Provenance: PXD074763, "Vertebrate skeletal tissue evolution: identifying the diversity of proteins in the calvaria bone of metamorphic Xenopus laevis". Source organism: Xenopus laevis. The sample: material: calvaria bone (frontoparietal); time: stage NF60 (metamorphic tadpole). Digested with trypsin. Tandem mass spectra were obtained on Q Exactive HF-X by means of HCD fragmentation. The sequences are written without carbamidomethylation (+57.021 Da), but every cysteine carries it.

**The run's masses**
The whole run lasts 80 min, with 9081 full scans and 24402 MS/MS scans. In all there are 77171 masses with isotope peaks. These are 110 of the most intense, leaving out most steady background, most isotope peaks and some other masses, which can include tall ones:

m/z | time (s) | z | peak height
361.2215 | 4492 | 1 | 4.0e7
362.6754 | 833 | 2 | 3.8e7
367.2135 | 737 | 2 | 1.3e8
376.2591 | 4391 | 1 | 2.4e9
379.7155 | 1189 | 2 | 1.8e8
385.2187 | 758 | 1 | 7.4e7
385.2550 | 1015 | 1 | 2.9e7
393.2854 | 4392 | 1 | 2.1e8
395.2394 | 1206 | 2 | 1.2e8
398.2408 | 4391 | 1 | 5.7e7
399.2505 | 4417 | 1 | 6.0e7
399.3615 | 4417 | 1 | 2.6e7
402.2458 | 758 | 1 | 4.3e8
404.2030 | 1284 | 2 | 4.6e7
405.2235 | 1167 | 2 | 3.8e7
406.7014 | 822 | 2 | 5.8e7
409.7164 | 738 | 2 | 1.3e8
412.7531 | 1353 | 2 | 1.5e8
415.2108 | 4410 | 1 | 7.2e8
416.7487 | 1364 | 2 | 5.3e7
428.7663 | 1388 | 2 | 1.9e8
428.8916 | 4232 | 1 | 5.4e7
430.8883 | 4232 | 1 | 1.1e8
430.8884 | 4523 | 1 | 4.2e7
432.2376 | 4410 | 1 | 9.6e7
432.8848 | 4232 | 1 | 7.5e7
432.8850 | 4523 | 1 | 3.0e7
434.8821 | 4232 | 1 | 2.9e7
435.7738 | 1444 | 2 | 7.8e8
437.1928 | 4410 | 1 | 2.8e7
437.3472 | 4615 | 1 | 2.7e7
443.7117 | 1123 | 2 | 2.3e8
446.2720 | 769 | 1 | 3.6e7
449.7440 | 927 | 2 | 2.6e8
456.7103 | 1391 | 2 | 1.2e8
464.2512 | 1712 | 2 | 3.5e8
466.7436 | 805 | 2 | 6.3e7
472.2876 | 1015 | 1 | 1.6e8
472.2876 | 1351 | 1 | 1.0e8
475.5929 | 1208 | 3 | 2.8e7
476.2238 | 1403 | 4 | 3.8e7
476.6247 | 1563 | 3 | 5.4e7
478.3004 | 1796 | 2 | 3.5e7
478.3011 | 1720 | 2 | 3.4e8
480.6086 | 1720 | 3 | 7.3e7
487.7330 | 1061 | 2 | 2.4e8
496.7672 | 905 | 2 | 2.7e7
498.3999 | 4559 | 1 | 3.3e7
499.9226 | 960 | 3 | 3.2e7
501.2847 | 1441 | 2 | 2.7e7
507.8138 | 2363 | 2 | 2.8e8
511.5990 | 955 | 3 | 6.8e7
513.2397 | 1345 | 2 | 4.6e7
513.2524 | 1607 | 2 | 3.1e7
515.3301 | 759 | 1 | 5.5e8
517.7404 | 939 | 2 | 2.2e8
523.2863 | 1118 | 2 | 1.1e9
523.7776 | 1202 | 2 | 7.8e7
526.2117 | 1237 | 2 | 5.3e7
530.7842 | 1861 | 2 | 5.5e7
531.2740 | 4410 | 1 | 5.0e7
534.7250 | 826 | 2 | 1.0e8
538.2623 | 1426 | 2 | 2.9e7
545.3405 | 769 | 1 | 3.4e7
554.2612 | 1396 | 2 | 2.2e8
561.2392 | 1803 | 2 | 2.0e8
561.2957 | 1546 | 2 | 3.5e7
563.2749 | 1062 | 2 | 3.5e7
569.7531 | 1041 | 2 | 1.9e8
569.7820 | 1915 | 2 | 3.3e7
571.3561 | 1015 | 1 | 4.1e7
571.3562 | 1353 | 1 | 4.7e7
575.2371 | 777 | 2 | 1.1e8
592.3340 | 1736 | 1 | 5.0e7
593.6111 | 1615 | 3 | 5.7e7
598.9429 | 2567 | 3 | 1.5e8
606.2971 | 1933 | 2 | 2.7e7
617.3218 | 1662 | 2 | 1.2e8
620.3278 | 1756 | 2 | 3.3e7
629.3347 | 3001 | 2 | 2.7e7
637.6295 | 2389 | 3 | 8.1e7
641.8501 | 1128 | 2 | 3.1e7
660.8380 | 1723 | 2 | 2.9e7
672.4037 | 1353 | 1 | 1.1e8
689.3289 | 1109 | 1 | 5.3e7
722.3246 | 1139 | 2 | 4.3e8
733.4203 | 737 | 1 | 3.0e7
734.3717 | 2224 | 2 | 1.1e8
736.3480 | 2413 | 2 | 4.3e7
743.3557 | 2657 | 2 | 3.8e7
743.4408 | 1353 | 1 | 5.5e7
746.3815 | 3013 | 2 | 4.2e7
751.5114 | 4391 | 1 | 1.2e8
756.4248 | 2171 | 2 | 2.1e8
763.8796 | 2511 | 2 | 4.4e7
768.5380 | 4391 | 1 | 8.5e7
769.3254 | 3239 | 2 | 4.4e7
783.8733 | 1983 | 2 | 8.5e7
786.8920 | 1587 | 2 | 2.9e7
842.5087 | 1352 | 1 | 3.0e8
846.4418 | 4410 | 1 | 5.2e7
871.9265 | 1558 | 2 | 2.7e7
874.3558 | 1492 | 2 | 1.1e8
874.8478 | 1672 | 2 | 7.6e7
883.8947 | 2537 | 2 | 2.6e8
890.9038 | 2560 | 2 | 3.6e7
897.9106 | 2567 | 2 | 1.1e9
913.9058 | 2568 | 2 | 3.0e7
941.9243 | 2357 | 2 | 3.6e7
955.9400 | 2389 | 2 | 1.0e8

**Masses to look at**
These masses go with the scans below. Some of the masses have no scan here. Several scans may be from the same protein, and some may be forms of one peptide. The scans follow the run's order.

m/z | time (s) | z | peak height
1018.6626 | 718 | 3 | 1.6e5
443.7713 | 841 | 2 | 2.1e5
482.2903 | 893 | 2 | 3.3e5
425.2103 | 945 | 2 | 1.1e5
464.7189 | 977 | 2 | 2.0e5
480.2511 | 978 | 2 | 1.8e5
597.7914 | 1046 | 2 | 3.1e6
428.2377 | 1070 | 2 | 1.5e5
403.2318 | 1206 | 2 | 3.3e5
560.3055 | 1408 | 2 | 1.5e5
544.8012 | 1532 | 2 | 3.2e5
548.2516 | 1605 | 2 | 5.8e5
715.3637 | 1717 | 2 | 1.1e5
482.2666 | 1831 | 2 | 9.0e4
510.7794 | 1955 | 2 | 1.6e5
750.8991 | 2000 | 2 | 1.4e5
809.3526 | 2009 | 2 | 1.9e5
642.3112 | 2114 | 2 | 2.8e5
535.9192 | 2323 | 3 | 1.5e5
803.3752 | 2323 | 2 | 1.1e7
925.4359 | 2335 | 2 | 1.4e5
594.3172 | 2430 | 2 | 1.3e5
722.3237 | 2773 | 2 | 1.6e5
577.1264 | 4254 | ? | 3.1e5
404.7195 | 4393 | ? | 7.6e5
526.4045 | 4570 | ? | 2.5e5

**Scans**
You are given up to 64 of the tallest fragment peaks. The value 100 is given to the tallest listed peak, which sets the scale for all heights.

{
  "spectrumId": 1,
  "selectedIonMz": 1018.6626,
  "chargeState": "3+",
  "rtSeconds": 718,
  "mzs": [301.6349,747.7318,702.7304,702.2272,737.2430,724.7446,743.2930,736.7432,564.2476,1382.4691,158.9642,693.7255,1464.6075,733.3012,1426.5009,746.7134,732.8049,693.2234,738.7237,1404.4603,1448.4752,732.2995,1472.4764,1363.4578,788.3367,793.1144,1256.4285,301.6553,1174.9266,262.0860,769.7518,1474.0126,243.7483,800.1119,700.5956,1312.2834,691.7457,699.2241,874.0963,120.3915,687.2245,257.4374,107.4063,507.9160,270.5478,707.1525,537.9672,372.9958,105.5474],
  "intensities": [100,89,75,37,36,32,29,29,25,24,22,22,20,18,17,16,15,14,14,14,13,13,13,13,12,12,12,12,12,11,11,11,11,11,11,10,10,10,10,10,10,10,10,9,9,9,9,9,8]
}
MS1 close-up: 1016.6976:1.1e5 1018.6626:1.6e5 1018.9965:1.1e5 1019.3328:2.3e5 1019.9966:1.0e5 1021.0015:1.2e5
Candidate: unidentified

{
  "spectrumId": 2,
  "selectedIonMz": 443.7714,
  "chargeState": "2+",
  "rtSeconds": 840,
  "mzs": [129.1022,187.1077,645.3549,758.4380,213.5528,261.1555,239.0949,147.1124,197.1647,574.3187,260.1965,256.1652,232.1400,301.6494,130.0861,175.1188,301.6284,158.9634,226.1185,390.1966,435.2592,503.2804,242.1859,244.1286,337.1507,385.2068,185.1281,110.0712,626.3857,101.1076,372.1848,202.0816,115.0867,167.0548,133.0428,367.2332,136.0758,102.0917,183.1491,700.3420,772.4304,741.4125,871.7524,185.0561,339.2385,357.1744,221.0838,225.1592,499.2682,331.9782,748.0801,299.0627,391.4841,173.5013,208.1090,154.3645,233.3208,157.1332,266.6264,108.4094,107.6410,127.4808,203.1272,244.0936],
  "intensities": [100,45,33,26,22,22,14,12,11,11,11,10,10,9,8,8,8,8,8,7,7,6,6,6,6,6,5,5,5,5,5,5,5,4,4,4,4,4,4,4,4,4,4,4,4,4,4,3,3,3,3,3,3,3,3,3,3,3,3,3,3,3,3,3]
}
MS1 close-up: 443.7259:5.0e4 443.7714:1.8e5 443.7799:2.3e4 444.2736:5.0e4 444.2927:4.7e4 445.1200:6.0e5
Candidate: KLAALENK
P(correct): 0.99
Protein: Matrilin-1 (matn1.L, Q7SYT5)
Peak assignments:
147.1124 y1
261.1555 y2
390.1966 y3
503.2804 y4
574.3187 y5
645.3549 y6
758.4380 y7
242.1859 b2
626.3857 b6
129.1022 y1-H2O
130.0861 y1-NH3
244.1286 y2-NH3
372.1848 y3-H2O
741.4125 y7-NH3
225.1592 b2-NH3
367.2332 b4-NH3
101.1076 a1
435.2592 parent-NH3 2+
256.1652 internal LAA
357.1744 internal LEN
385.2068 internal AALE

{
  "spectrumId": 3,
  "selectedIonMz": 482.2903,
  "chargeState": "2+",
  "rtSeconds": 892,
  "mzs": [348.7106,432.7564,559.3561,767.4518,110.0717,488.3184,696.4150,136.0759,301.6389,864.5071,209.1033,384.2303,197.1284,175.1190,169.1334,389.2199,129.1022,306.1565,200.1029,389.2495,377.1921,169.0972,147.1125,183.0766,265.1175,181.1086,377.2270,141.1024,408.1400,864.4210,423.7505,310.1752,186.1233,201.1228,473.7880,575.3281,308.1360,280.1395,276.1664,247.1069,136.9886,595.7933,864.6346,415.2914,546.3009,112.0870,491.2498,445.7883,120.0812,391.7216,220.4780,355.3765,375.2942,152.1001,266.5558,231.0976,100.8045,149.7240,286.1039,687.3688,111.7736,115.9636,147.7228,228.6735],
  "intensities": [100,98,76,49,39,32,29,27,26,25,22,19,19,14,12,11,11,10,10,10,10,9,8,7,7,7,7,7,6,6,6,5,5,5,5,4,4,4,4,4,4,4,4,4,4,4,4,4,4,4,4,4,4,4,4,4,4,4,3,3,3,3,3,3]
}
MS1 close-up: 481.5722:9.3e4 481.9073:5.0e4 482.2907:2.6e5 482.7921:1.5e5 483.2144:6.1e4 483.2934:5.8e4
Candidate: VPAHAVLTR
P(correct): 0.99
Protein: Serotransferrin-B (tf-b, Q6PGT3) (or a close relative)
Peak assignments:
175.1190 y1
276.1664 y2
389.2495 y3
488.3184 y4
559.3561 y5
696.4150 y6
348.7106 y6 2+
767.4518 y7
384.2303 y7 2+
864.5071 y8
432.7564 y8 2+
197.1284 b2
575.3281 b6
423.7505 y8-H2O 2+
169.1334 a2
141.1024 internal PA-CO
169.0972 internal PA
181.1086 internal AH-CO
209.1033 internal AH
280.1395 internal AHA
306.1565 internal PAH
377.1921 internal PAHA
110.0717 H immonium
112.0870 R-NH3 immonium

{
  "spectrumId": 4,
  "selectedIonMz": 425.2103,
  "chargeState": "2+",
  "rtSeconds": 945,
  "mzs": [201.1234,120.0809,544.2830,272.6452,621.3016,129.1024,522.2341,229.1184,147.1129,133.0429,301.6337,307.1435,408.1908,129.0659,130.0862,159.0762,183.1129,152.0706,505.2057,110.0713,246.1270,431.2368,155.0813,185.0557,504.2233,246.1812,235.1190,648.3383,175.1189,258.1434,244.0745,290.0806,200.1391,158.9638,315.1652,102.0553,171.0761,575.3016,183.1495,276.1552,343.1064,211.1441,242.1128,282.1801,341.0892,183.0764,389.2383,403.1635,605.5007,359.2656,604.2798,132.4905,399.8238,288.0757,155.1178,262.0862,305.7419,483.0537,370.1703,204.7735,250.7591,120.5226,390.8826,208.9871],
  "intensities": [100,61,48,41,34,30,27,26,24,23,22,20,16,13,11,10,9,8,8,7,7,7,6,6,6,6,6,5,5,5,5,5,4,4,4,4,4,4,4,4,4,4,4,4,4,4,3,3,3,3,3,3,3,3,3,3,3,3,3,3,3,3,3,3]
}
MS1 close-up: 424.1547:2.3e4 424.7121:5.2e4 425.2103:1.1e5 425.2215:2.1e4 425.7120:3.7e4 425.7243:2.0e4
Candidate: DLVNTCK
P(correct): 0.99
Protein: Serotransferrin-B (tf-b, Q6PGT3)
Peak assignments:
147.1129 y1
307.1435 y2
408.1908 y3
522.2341 y4
621.3016 y5
229.1184 b2
129.1024 y1-H2O
130.0862 y1-NH3
504.2233 y4-H2O
505.2057 y4-NH3
604.2798 y5-NH3
201.1234 a2
315.1652 internal VNT
133.0429 C(cam) immonium

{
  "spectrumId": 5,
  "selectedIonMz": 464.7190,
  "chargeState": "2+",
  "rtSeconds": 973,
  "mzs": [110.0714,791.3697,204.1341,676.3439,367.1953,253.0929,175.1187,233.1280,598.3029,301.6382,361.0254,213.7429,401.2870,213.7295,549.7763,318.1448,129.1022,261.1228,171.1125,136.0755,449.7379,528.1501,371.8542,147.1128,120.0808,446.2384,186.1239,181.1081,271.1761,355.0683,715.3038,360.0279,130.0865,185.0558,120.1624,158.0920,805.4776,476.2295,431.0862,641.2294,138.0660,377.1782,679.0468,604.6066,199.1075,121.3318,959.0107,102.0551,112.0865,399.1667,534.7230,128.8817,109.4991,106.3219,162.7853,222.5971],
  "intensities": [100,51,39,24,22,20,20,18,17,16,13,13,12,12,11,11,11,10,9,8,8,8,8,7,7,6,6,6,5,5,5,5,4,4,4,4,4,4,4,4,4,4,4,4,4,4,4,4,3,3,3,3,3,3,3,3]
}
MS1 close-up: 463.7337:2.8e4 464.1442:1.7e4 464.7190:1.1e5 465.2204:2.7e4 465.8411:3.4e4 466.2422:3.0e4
Candidate: HDCDLLR
P(correct): 0.75
Protein: Myosin-4 (LOC108698887, A0A8J0TM50), if the peptide is right
Peak assignments:
175.1187 y1
401.2870 y3
676.3439 y5
791.3697 y6
253.0929 b2
528.1501 b4
641.2294 b5
158.0920 y1-NH3
271.1761 y2-NH3
110.0714 H immonium
112.0865 R-NH3 immonium

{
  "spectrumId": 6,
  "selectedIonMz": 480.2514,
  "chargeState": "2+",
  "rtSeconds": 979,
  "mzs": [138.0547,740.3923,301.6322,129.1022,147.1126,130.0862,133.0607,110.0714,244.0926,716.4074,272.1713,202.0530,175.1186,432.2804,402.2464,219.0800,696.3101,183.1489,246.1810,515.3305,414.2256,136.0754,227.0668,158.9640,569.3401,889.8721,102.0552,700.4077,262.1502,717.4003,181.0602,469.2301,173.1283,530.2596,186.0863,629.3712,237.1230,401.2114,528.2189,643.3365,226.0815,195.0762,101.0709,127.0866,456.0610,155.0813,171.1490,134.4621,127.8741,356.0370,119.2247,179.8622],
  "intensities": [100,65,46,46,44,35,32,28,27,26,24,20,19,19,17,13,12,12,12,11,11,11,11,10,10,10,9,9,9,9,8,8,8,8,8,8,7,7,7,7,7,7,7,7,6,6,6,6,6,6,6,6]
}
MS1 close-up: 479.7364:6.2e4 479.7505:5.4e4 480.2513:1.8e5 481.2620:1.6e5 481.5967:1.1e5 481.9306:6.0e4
Candidate: DQFHSVVK
P(correct): 0.99
Protein: Uncharacterized protein (apoe.S, A0A974CCW9)
Peak assignments:
147.1126 y1
246.1810 y2
432.2804 y4
569.3401 y5
716.4074 y6
244.0926 b2
528.2189 b4
129.1022 y1-H2O
130.0862 y1-NH3
414.2256 y7-NH3 2+
226.0815 b2-H2O
227.0668 b2-NH3
696.3101 b6-H2O
101.0709 Q immonium
110.0714 H immonium

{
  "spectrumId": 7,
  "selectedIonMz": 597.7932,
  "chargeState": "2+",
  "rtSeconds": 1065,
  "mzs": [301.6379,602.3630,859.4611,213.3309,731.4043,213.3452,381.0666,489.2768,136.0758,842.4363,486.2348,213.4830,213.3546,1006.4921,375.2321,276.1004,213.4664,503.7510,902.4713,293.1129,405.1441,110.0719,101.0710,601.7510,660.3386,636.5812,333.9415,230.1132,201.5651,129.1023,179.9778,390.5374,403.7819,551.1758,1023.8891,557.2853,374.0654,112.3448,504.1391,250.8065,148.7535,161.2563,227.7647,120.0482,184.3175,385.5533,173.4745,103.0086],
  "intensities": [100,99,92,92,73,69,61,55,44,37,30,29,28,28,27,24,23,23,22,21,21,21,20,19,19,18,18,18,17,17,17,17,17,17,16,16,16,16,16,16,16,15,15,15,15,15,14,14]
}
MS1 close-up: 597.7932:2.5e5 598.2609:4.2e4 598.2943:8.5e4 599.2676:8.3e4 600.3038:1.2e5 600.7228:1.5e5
Candidate: STM[Oxidation]QELNSRL
P(correct): 0.99
Protein: Keratin, type I cytoskeletal 9 (KRT9, P35527, Homo sapiens) (or a close relative), a common contaminant
Peak assignments:
375.2321 y3
489.2768 y4
602.3630 y5
731.4043 y6
859.4611 y7
1006.4921 y8
503.7510 y8 2+
842.4363 y7-NH3
405.1441 internal M[Oxidation]QE
101.0710 Q immonium

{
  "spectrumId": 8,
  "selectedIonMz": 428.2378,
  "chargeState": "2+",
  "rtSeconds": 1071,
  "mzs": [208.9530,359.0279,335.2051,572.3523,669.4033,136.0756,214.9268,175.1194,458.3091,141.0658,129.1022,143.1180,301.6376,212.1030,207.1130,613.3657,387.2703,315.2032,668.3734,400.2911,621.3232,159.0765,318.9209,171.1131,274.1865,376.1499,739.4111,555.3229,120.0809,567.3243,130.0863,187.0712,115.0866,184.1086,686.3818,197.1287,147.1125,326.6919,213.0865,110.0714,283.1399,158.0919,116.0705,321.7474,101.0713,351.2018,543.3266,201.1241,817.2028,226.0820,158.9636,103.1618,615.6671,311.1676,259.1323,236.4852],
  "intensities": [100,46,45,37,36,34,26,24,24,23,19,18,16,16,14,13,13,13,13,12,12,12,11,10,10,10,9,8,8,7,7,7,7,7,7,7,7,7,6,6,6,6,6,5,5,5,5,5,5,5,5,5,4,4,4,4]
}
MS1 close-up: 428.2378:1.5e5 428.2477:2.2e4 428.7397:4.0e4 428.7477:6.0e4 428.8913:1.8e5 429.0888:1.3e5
Candidate: unknown

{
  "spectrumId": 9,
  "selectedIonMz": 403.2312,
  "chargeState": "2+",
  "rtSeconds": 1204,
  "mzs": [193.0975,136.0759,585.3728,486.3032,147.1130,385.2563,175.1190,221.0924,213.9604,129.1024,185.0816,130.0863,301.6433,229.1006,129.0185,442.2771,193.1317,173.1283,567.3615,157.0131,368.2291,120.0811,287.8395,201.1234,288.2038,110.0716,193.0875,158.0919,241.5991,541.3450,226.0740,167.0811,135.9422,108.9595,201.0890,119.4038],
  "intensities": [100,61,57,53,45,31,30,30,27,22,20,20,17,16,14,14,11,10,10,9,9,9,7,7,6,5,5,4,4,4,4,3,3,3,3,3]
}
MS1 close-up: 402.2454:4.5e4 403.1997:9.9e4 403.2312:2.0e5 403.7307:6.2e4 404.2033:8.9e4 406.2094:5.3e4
Candidate: GYVTPIR
P(correct): 0.99
Protein: Cathepsin K L homeolog precursor (ctsk.L, A8WH59)
Peak assignments:
175.1190 y1
288.2038 y2
385.2563 y3
486.3032 y4
585.3728 y5
221.0924 b2
158.0919 y1-NH3
368.2291 y3-NH3
567.3615 y5-H2O
193.0975 a2
173.1283 internal VT-CO
201.1234 internal VT
136.0759 Y immonium

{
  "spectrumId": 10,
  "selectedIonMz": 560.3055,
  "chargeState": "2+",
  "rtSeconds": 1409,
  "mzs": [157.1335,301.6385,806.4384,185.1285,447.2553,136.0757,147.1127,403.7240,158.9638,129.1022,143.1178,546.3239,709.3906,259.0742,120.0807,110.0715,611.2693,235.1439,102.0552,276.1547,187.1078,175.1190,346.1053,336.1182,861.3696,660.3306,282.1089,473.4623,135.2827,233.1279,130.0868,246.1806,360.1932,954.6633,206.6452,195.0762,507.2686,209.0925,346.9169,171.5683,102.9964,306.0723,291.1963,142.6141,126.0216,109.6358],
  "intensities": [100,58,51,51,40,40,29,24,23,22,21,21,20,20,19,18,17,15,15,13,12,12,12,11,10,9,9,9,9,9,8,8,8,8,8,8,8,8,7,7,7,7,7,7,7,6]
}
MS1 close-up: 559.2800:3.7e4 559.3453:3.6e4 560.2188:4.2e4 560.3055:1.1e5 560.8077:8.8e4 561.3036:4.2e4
Candidate: AIEPYVSNVK
P(correct): 0.99
Protein: Uncharacterized protein (apoe.S, A0A974CCW9)
Peak assignments:
147.1127 y1
246.1806 y2
447.2553 y4
546.3239 y5
709.3906 y6
806.4384 y7
403.7240 y7 2+
185.1285 b2
129.1022 y1-H2O
130.0868 y1-NH3
157.1335 a2
187.1078 internal VS
360.1932 internal PYV
660.3306 internal PYVSNV
102.0552 E immonium
136.0757 Y immonium

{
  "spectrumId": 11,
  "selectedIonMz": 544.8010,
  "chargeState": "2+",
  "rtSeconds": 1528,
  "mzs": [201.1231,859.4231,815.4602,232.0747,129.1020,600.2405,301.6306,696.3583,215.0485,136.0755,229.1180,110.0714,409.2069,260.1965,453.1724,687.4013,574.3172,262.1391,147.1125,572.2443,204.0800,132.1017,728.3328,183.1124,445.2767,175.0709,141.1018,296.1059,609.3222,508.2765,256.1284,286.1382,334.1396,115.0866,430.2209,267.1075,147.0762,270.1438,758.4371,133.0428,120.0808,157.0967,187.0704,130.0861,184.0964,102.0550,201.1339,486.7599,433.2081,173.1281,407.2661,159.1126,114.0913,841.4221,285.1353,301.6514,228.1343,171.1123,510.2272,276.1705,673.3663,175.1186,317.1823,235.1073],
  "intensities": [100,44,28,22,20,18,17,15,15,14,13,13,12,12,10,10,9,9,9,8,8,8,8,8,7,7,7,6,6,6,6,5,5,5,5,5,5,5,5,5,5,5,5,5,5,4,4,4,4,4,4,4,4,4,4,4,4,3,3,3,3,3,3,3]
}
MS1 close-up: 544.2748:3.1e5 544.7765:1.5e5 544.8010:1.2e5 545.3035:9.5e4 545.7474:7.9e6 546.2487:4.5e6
Candidate: SSVGALEGQLK
P(correct): 0.99
Protein: Cathepsin K L homeolog precursor (ctsk.L, A8WH59)
Peak assignments:
147.1125 y1
260.1965 y2
445.2767 y4
574.3172 y5
687.4013 y6
758.4371 y7
815.4602 y8
175.0709 b2
129.1020 y1-H2O
130.0861 y1-NH3
256.1284 b3-H2O
147.0762 a2
102.0550 E immonium

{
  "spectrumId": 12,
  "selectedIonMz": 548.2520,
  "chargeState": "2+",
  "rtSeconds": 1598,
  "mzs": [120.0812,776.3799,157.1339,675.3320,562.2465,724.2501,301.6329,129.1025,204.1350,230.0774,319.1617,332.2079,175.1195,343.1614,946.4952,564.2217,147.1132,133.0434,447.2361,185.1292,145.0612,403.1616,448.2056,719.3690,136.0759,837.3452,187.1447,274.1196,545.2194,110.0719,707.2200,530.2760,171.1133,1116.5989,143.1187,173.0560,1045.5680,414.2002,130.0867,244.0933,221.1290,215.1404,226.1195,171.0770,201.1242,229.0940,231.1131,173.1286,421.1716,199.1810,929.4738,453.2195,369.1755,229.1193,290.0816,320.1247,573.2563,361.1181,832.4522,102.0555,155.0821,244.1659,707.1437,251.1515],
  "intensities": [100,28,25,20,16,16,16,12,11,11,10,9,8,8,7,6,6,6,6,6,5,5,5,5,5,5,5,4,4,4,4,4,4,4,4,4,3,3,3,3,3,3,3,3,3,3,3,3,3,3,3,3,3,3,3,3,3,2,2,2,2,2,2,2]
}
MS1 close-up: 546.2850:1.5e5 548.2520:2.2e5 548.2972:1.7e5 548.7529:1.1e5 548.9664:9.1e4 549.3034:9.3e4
Candidate: DGFTLNEDGK
P(correct): 0.99
Protein: Matrilin-1 (matn1.L, Q7SYT5)
Peak assignments:
147.1132 y1
204.1350 y2
319.1617 y3
448.2056 y4
562.2465 y5
675.3320 y6
776.3799 y7
173.0560 b2
320.1247 b3
421.1716 b4
129.1025 y1-H2O
130.0867 y1-NH3
545.2194 y5-NH3
453.2195 y8-H2O 2+
403.1616 b4-H2O
145.0612 a2
187.1447 internal TL-CO
215.1404 internal TL
244.0933 internal NE
102.0555 E immonium
120.0812 F immonium

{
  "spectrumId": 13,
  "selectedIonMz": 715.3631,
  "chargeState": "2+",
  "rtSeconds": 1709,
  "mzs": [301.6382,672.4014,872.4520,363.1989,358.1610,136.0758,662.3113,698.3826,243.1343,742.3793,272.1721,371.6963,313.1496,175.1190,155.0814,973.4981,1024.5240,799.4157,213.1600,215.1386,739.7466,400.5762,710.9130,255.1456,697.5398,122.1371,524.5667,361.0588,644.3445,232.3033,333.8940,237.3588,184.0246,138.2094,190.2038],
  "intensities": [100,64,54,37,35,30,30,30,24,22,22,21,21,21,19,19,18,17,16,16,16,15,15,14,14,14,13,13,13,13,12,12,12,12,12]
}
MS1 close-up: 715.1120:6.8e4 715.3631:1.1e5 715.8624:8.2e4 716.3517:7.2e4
Candidate: IEDVTPIPSDSTR
P(correct): 0.95
Protein: Small ribosomal subunit protein uS11 (LOC108717492, A0A8J1KTJ6)
Peak assignments:
175.1190 y1
363.1989 y3
662.3113 y6
872.4520 y8
973.4981 y9
243.1343 b2
358.1610 b3
215.1386 a2

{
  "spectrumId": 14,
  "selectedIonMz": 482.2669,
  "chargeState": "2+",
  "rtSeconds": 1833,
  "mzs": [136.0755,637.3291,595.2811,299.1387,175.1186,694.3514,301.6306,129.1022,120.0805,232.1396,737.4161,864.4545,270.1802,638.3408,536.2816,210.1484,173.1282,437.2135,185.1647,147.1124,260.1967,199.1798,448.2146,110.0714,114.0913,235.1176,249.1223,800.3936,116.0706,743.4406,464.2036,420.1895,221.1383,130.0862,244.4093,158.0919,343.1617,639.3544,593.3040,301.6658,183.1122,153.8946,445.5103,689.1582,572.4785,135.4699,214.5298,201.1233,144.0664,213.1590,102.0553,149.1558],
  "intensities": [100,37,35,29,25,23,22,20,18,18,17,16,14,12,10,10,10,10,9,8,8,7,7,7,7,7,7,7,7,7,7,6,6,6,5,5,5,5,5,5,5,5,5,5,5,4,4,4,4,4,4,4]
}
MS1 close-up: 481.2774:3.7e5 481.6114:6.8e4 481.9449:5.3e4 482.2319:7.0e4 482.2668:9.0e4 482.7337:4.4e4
Candidate: VGIVFTDGR
P(correct): 0.95
Protein: Matrilin-1 (matn1.L, Q7SYT5)
Peak assignments:
175.1186 y1
232.1396 y2
448.2146 y4
595.2811 y5
694.3514 y6
864.4545 y8
270.1802 b3
158.0919 y1-NH3
129.1022 a2
120.0805 F immonium

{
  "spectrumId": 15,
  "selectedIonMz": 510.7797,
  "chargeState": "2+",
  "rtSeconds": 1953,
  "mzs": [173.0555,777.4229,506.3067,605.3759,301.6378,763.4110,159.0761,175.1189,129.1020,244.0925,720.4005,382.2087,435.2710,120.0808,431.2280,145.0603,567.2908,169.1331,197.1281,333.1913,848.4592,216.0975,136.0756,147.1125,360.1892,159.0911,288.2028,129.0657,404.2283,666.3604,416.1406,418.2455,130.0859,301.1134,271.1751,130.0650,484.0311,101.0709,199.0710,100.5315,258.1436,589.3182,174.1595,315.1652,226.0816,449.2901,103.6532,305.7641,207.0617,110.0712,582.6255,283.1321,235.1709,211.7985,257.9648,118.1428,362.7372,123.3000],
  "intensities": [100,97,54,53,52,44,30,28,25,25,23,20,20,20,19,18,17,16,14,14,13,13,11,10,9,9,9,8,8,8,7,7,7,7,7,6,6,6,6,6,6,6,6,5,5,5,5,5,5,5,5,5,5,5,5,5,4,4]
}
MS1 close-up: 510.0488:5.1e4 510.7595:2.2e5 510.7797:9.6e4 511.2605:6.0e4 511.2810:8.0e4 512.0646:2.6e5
Candidate: TGVPVYAWK
P(correct): 0.98
Protein: Adenosylhomocysteinase A (ahcy-a, P51893) (or a close relative)
Peak assignments:
147.1125 y1
333.1913 y2
404.2283 y3
567.2908 y4
666.3604 y5
763.4110 y6
382.2087 y6 2+
159.0761 b2
258.1436 b3
129.1020 y1-H2O
130.0859 y1-NH3
136.0756 Y immonium
159.0911 W immonium

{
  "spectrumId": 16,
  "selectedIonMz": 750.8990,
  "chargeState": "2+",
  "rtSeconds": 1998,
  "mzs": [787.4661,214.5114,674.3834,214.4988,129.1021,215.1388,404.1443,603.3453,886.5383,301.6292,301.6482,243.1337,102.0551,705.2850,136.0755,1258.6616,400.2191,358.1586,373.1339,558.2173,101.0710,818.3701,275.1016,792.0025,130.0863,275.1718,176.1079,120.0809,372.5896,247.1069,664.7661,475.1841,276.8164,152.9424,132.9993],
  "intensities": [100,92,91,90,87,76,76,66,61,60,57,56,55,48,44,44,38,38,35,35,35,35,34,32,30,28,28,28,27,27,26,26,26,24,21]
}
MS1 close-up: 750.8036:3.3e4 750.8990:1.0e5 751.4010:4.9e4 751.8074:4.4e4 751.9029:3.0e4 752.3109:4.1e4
Candidate: IEDEQVLASQLQK
P(correct): 0.99
Protein: a variant or close relative of Myosin-4 (LOC108698887, A0A8J0TM50)
Peak assignments:
275.1718 y2
603.3453 y5
674.3834 y6
787.4661 y7
886.5383 y8
1258.6616 y11
243.1337 b2
358.1586 b3
129.1021 y1-H2O
130.0863 y1-NH3
215.1388 a2
373.1339 internal DEQ
400.2191 internal LASQ
101.0710 Q immonium
102.0551 E immonium

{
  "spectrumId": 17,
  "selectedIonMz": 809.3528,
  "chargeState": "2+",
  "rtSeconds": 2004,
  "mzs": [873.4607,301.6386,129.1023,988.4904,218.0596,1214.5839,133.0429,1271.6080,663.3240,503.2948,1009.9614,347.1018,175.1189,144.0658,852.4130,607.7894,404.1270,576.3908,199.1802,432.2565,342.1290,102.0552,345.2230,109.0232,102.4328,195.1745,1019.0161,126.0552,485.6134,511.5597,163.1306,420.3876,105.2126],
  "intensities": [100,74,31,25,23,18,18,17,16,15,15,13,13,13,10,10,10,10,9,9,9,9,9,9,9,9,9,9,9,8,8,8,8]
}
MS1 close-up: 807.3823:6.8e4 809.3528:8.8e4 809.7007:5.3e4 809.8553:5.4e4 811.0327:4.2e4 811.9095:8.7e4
Candidate: CGEGPEDPLCASGLR
P(correct): 0.99
Protein: Serine protease HTRA1 (htra1, A6YFB5)
Peak assignments:
175.1189 y1
345.2230 y3
432.2565 y4
503.2948 y5
663.3240 y6
873.4607 y8
988.4904 y9
1214.5839 y11
607.7894 y11 2+
1271.6080 y12
218.0596 b2
347.1018 b3
404.1270 b4
133.0429 a1
342.1290 internal PED
102.0552 E immonium

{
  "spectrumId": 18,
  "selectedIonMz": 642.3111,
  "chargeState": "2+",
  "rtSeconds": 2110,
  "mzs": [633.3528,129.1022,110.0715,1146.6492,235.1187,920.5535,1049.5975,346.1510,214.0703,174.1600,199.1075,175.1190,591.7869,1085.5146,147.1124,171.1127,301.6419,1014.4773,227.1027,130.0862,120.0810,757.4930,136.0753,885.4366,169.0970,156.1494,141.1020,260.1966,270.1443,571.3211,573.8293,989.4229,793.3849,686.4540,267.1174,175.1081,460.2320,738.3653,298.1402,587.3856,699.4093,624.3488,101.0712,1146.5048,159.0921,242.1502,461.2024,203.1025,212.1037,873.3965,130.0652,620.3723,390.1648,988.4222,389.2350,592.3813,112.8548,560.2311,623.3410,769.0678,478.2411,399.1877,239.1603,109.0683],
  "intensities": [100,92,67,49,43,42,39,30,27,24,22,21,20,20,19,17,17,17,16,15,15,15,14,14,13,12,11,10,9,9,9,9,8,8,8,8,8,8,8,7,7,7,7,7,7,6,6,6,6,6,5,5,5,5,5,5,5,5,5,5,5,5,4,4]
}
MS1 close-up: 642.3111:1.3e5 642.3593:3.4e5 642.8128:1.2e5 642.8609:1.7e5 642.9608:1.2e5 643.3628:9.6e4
Candidate: TPAEFDAYELK
P(correct): 0.99
Protein: Annexin (XELAEV_18010117mg, A0A974DTL0)
Peak assignments:
147.1124 y1
260.1966 y2
389.2350 y3
623.3410 y5
738.3653 y6
885.4366 y7
1014.4773 y8
1085.5146 y9
591.7869 y10 2+
199.1075 b2
270.1443 b3
399.1877 b4
129.1022 y1-H2O
130.0862 y1-NH3
171.1127 a2
242.1502 a3
298.1402 internal PAE
560.2311 internal PAEFD
120.0810 F immonium
136.0753 Y immonium

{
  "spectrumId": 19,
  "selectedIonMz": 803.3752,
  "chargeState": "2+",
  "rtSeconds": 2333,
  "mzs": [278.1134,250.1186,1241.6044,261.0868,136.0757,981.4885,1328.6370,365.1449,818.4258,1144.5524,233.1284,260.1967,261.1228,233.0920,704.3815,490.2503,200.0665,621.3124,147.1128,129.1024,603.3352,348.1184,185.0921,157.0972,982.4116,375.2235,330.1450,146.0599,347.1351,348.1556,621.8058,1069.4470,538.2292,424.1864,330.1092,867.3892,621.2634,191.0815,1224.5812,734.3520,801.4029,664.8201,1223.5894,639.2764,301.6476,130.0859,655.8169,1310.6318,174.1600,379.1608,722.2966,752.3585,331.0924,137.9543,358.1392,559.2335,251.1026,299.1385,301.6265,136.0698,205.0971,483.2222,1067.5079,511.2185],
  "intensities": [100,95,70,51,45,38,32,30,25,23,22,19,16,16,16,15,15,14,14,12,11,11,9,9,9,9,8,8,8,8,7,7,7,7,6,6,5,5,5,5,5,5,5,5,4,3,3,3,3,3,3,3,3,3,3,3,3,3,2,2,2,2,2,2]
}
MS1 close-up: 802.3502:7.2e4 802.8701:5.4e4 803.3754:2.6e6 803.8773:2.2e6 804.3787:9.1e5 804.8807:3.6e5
Candidate: NYSPYYNTIDDLK
P(correct): 0.99
Protein: Keratin, type I cytoskeletal 9 (KRT9, P35527, Homo sapiens) (or a close relative), a common contaminant
Peak assignments:
147.1128 y1
260.1967 y2
375.2235 y3
490.2503 y4
603.3352 y5
704.3815 y6
818.4258 y7
981.4885 y8
1144.5524 y9
1241.6044 y10
1328.6370 y11
664.8201 y11 2+
278.1134 b2
365.1449 b3
129.1024 y1-H2O
130.0859 y1-NH3
801.4029 y7-NH3
1223.5894 y10-H2O
1224.5812 y10-NH3
1310.6318 y11-H2O
655.8169 y11-H2O 2+
261.0868 b2-NH3
347.1351 b3-H2O
348.1184 b3-NH3
250.1186 a2
157.0972 internal SP-CO
185.0921 internal SP
233.0920 internal YS-H2O
233.1284 internal PY-CO
251.1026 internal YS
261.1228 internal PY
330.1450 internal YSP-H2O
348.1556 internal YSP
379.1608 internal YNT
424.1864 internal PYY
511.2185 internal YSPY
538.2292 internal PYYN
639.2764 internal PYYNT
752.3585 internal PYYNTI
136.0757 Y immonium

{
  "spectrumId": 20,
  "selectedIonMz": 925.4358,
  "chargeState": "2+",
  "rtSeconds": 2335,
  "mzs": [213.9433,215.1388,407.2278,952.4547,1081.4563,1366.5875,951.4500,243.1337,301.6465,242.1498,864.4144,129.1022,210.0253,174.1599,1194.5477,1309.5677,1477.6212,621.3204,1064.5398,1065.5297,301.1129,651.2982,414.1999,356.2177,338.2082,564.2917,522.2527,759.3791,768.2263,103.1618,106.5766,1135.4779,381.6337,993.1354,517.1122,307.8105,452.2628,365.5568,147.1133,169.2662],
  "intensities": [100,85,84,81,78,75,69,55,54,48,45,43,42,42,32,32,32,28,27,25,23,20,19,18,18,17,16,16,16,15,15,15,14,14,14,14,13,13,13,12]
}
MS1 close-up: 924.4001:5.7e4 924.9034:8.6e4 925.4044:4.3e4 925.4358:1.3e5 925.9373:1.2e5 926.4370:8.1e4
Candidate: EILQGDIGCNVEDPYK
P(correct): 0.99
Protein: Cofilin-1-A (cfl1-a, P45695)
Peak assignments:
147.1133 y1
407.2278 y3
522.2527 y4
651.2982 y5
864.4144 y7
1081.4563 y9
1194.5477 y10
1309.5677 y11
1366.5875 y12
243.1337 b2
356.2177 b3
129.1022 y1-H2O
1477.6212 y13-NH3
338.2082 b3-H2O
215.1388 a2
242.1498 internal LQ
301.1129 internal QGD
414.1999 internal LQGD

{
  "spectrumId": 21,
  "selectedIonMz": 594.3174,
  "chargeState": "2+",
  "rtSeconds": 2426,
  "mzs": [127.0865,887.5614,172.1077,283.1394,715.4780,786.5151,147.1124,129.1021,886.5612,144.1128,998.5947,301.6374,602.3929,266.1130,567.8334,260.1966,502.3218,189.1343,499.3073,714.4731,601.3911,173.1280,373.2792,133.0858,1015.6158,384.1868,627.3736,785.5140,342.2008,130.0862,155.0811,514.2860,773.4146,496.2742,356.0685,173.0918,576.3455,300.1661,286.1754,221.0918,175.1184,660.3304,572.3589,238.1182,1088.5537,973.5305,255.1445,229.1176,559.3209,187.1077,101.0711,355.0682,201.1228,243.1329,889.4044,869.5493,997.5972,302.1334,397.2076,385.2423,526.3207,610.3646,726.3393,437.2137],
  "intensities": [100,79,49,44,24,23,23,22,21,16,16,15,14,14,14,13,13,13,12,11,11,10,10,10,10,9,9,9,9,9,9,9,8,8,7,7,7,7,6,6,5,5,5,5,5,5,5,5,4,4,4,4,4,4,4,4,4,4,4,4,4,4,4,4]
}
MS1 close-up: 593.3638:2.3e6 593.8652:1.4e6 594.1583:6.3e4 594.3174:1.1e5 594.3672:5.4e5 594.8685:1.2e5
Candidate: VDSLLENLER
P(correct): 0.90
Protein: Heterogeneous nuclear ribonucleoprotein C (hnrnpc, P19600)
Peak assignments:
175.1184 y1
660.3304 y5
773.4146 y6
973.5305 y8
1088.5537 y9
302.1334 b3
397.2076 b4-H2O
187.1077 a2

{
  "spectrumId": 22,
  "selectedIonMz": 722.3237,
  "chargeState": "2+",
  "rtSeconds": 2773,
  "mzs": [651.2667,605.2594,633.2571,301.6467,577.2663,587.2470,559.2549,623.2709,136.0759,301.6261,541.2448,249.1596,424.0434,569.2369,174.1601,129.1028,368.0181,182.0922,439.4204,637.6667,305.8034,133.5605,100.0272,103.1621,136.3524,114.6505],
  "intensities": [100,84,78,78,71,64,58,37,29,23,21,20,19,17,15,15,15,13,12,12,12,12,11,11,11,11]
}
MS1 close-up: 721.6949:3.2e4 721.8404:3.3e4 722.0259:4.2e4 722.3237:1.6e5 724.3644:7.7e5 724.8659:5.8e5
Candidate: no peptide assigned

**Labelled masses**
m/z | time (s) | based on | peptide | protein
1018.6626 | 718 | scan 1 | unassigned | -
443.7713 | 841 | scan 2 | KLAALENK | matn1.L
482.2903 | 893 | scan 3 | VPAHAVLTR | tf-b (or a close relative)
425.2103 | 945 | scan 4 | DLVNTCK | tf-b
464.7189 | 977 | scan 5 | HDCDLLR (uncertain) | Myosin-4 (A0A8J0TM50), if the peptide is right
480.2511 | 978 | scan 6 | DQFHSVVK | apoe.S
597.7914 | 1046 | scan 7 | STM[Oxidation]QELNSRL | KRT9 of Homo sapiens (or a close relative), a contaminant
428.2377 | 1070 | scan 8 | unassigned | -
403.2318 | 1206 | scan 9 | GYVTPIR | ctsk.L
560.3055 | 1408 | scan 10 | AIEPYVSNVK | apoe.S
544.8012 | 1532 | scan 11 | SSVGALEGQLK | ctsk.L
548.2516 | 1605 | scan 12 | DGFTLNEDGK | matn1.L
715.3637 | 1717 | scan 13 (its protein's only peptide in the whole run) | IEDVTPIPSDSTR | Small ribosomal subunit protein uS11 (A0A8J1KTJ6) (rests on one peptide)
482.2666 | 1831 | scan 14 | VGIVFTDGR | matn1.L
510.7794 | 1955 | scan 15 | TGVPVYAWK | ahcy-a (or a close relative)
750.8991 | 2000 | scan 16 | IEDEQVLASQLQK | a variant or close relative of Myosin-4 (A0A8J0TM50)
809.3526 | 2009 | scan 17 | CGEGPEDPLCASGLR | htra1
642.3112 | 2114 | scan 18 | TPAEFDAYELK | Annexin (A0A974DTL0)
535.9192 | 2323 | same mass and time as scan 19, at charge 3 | NYSPYYNTIDDLK | KRT9 of Homo sapiens (or a close relative), a contaminant
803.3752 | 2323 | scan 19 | NYSPYYNTIDDLK | KRT9 of Homo sapiens (or a close relative), a contaminant
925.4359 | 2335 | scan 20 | EILQGDIGCNVEDPYK | cfl1-a
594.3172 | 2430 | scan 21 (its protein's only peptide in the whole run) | VDSLLENLER | hnrnpc (rests on one peptide)
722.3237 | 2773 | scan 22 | unassigned | -
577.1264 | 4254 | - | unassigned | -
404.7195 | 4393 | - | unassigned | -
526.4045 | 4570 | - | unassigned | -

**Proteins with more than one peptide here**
- Scans 2, 12 and 14: 3 peptides of Matrilin-1 (matn1.L, Q7SYT5). These scans cover residues 248-257, 372-380 and 480-487 of its 490 residues.
- Scans 3 and 4: 2 peptides of Serotransferrin-B (tf-b, Q6PGT3). These scans cover residues 41-47 and 264-272 of its 701 residues. 1 of the peptides could also come from a close relative.
- Scans 6 and 10: 2 peptides of Uncharacterized protein (apoe.S, A0A974CCW9). These scans cover residues 184-193 and 216-223 of its 276 residues.
- Scans 7 and 19: 2 peptides of Keratin, type I cytoskeletal 9 (KRT9, P35527, Homo sapiens), a common contaminant. These scans cover residues 155-164 and 200-212 of its 623 residues.
- Scans 9 and 11: 2 peptides of Cathepsin K L homeolog precursor (ctsk.L, A8WH59). These scans cover residues 127-133 and 145-155 of its 331 residues.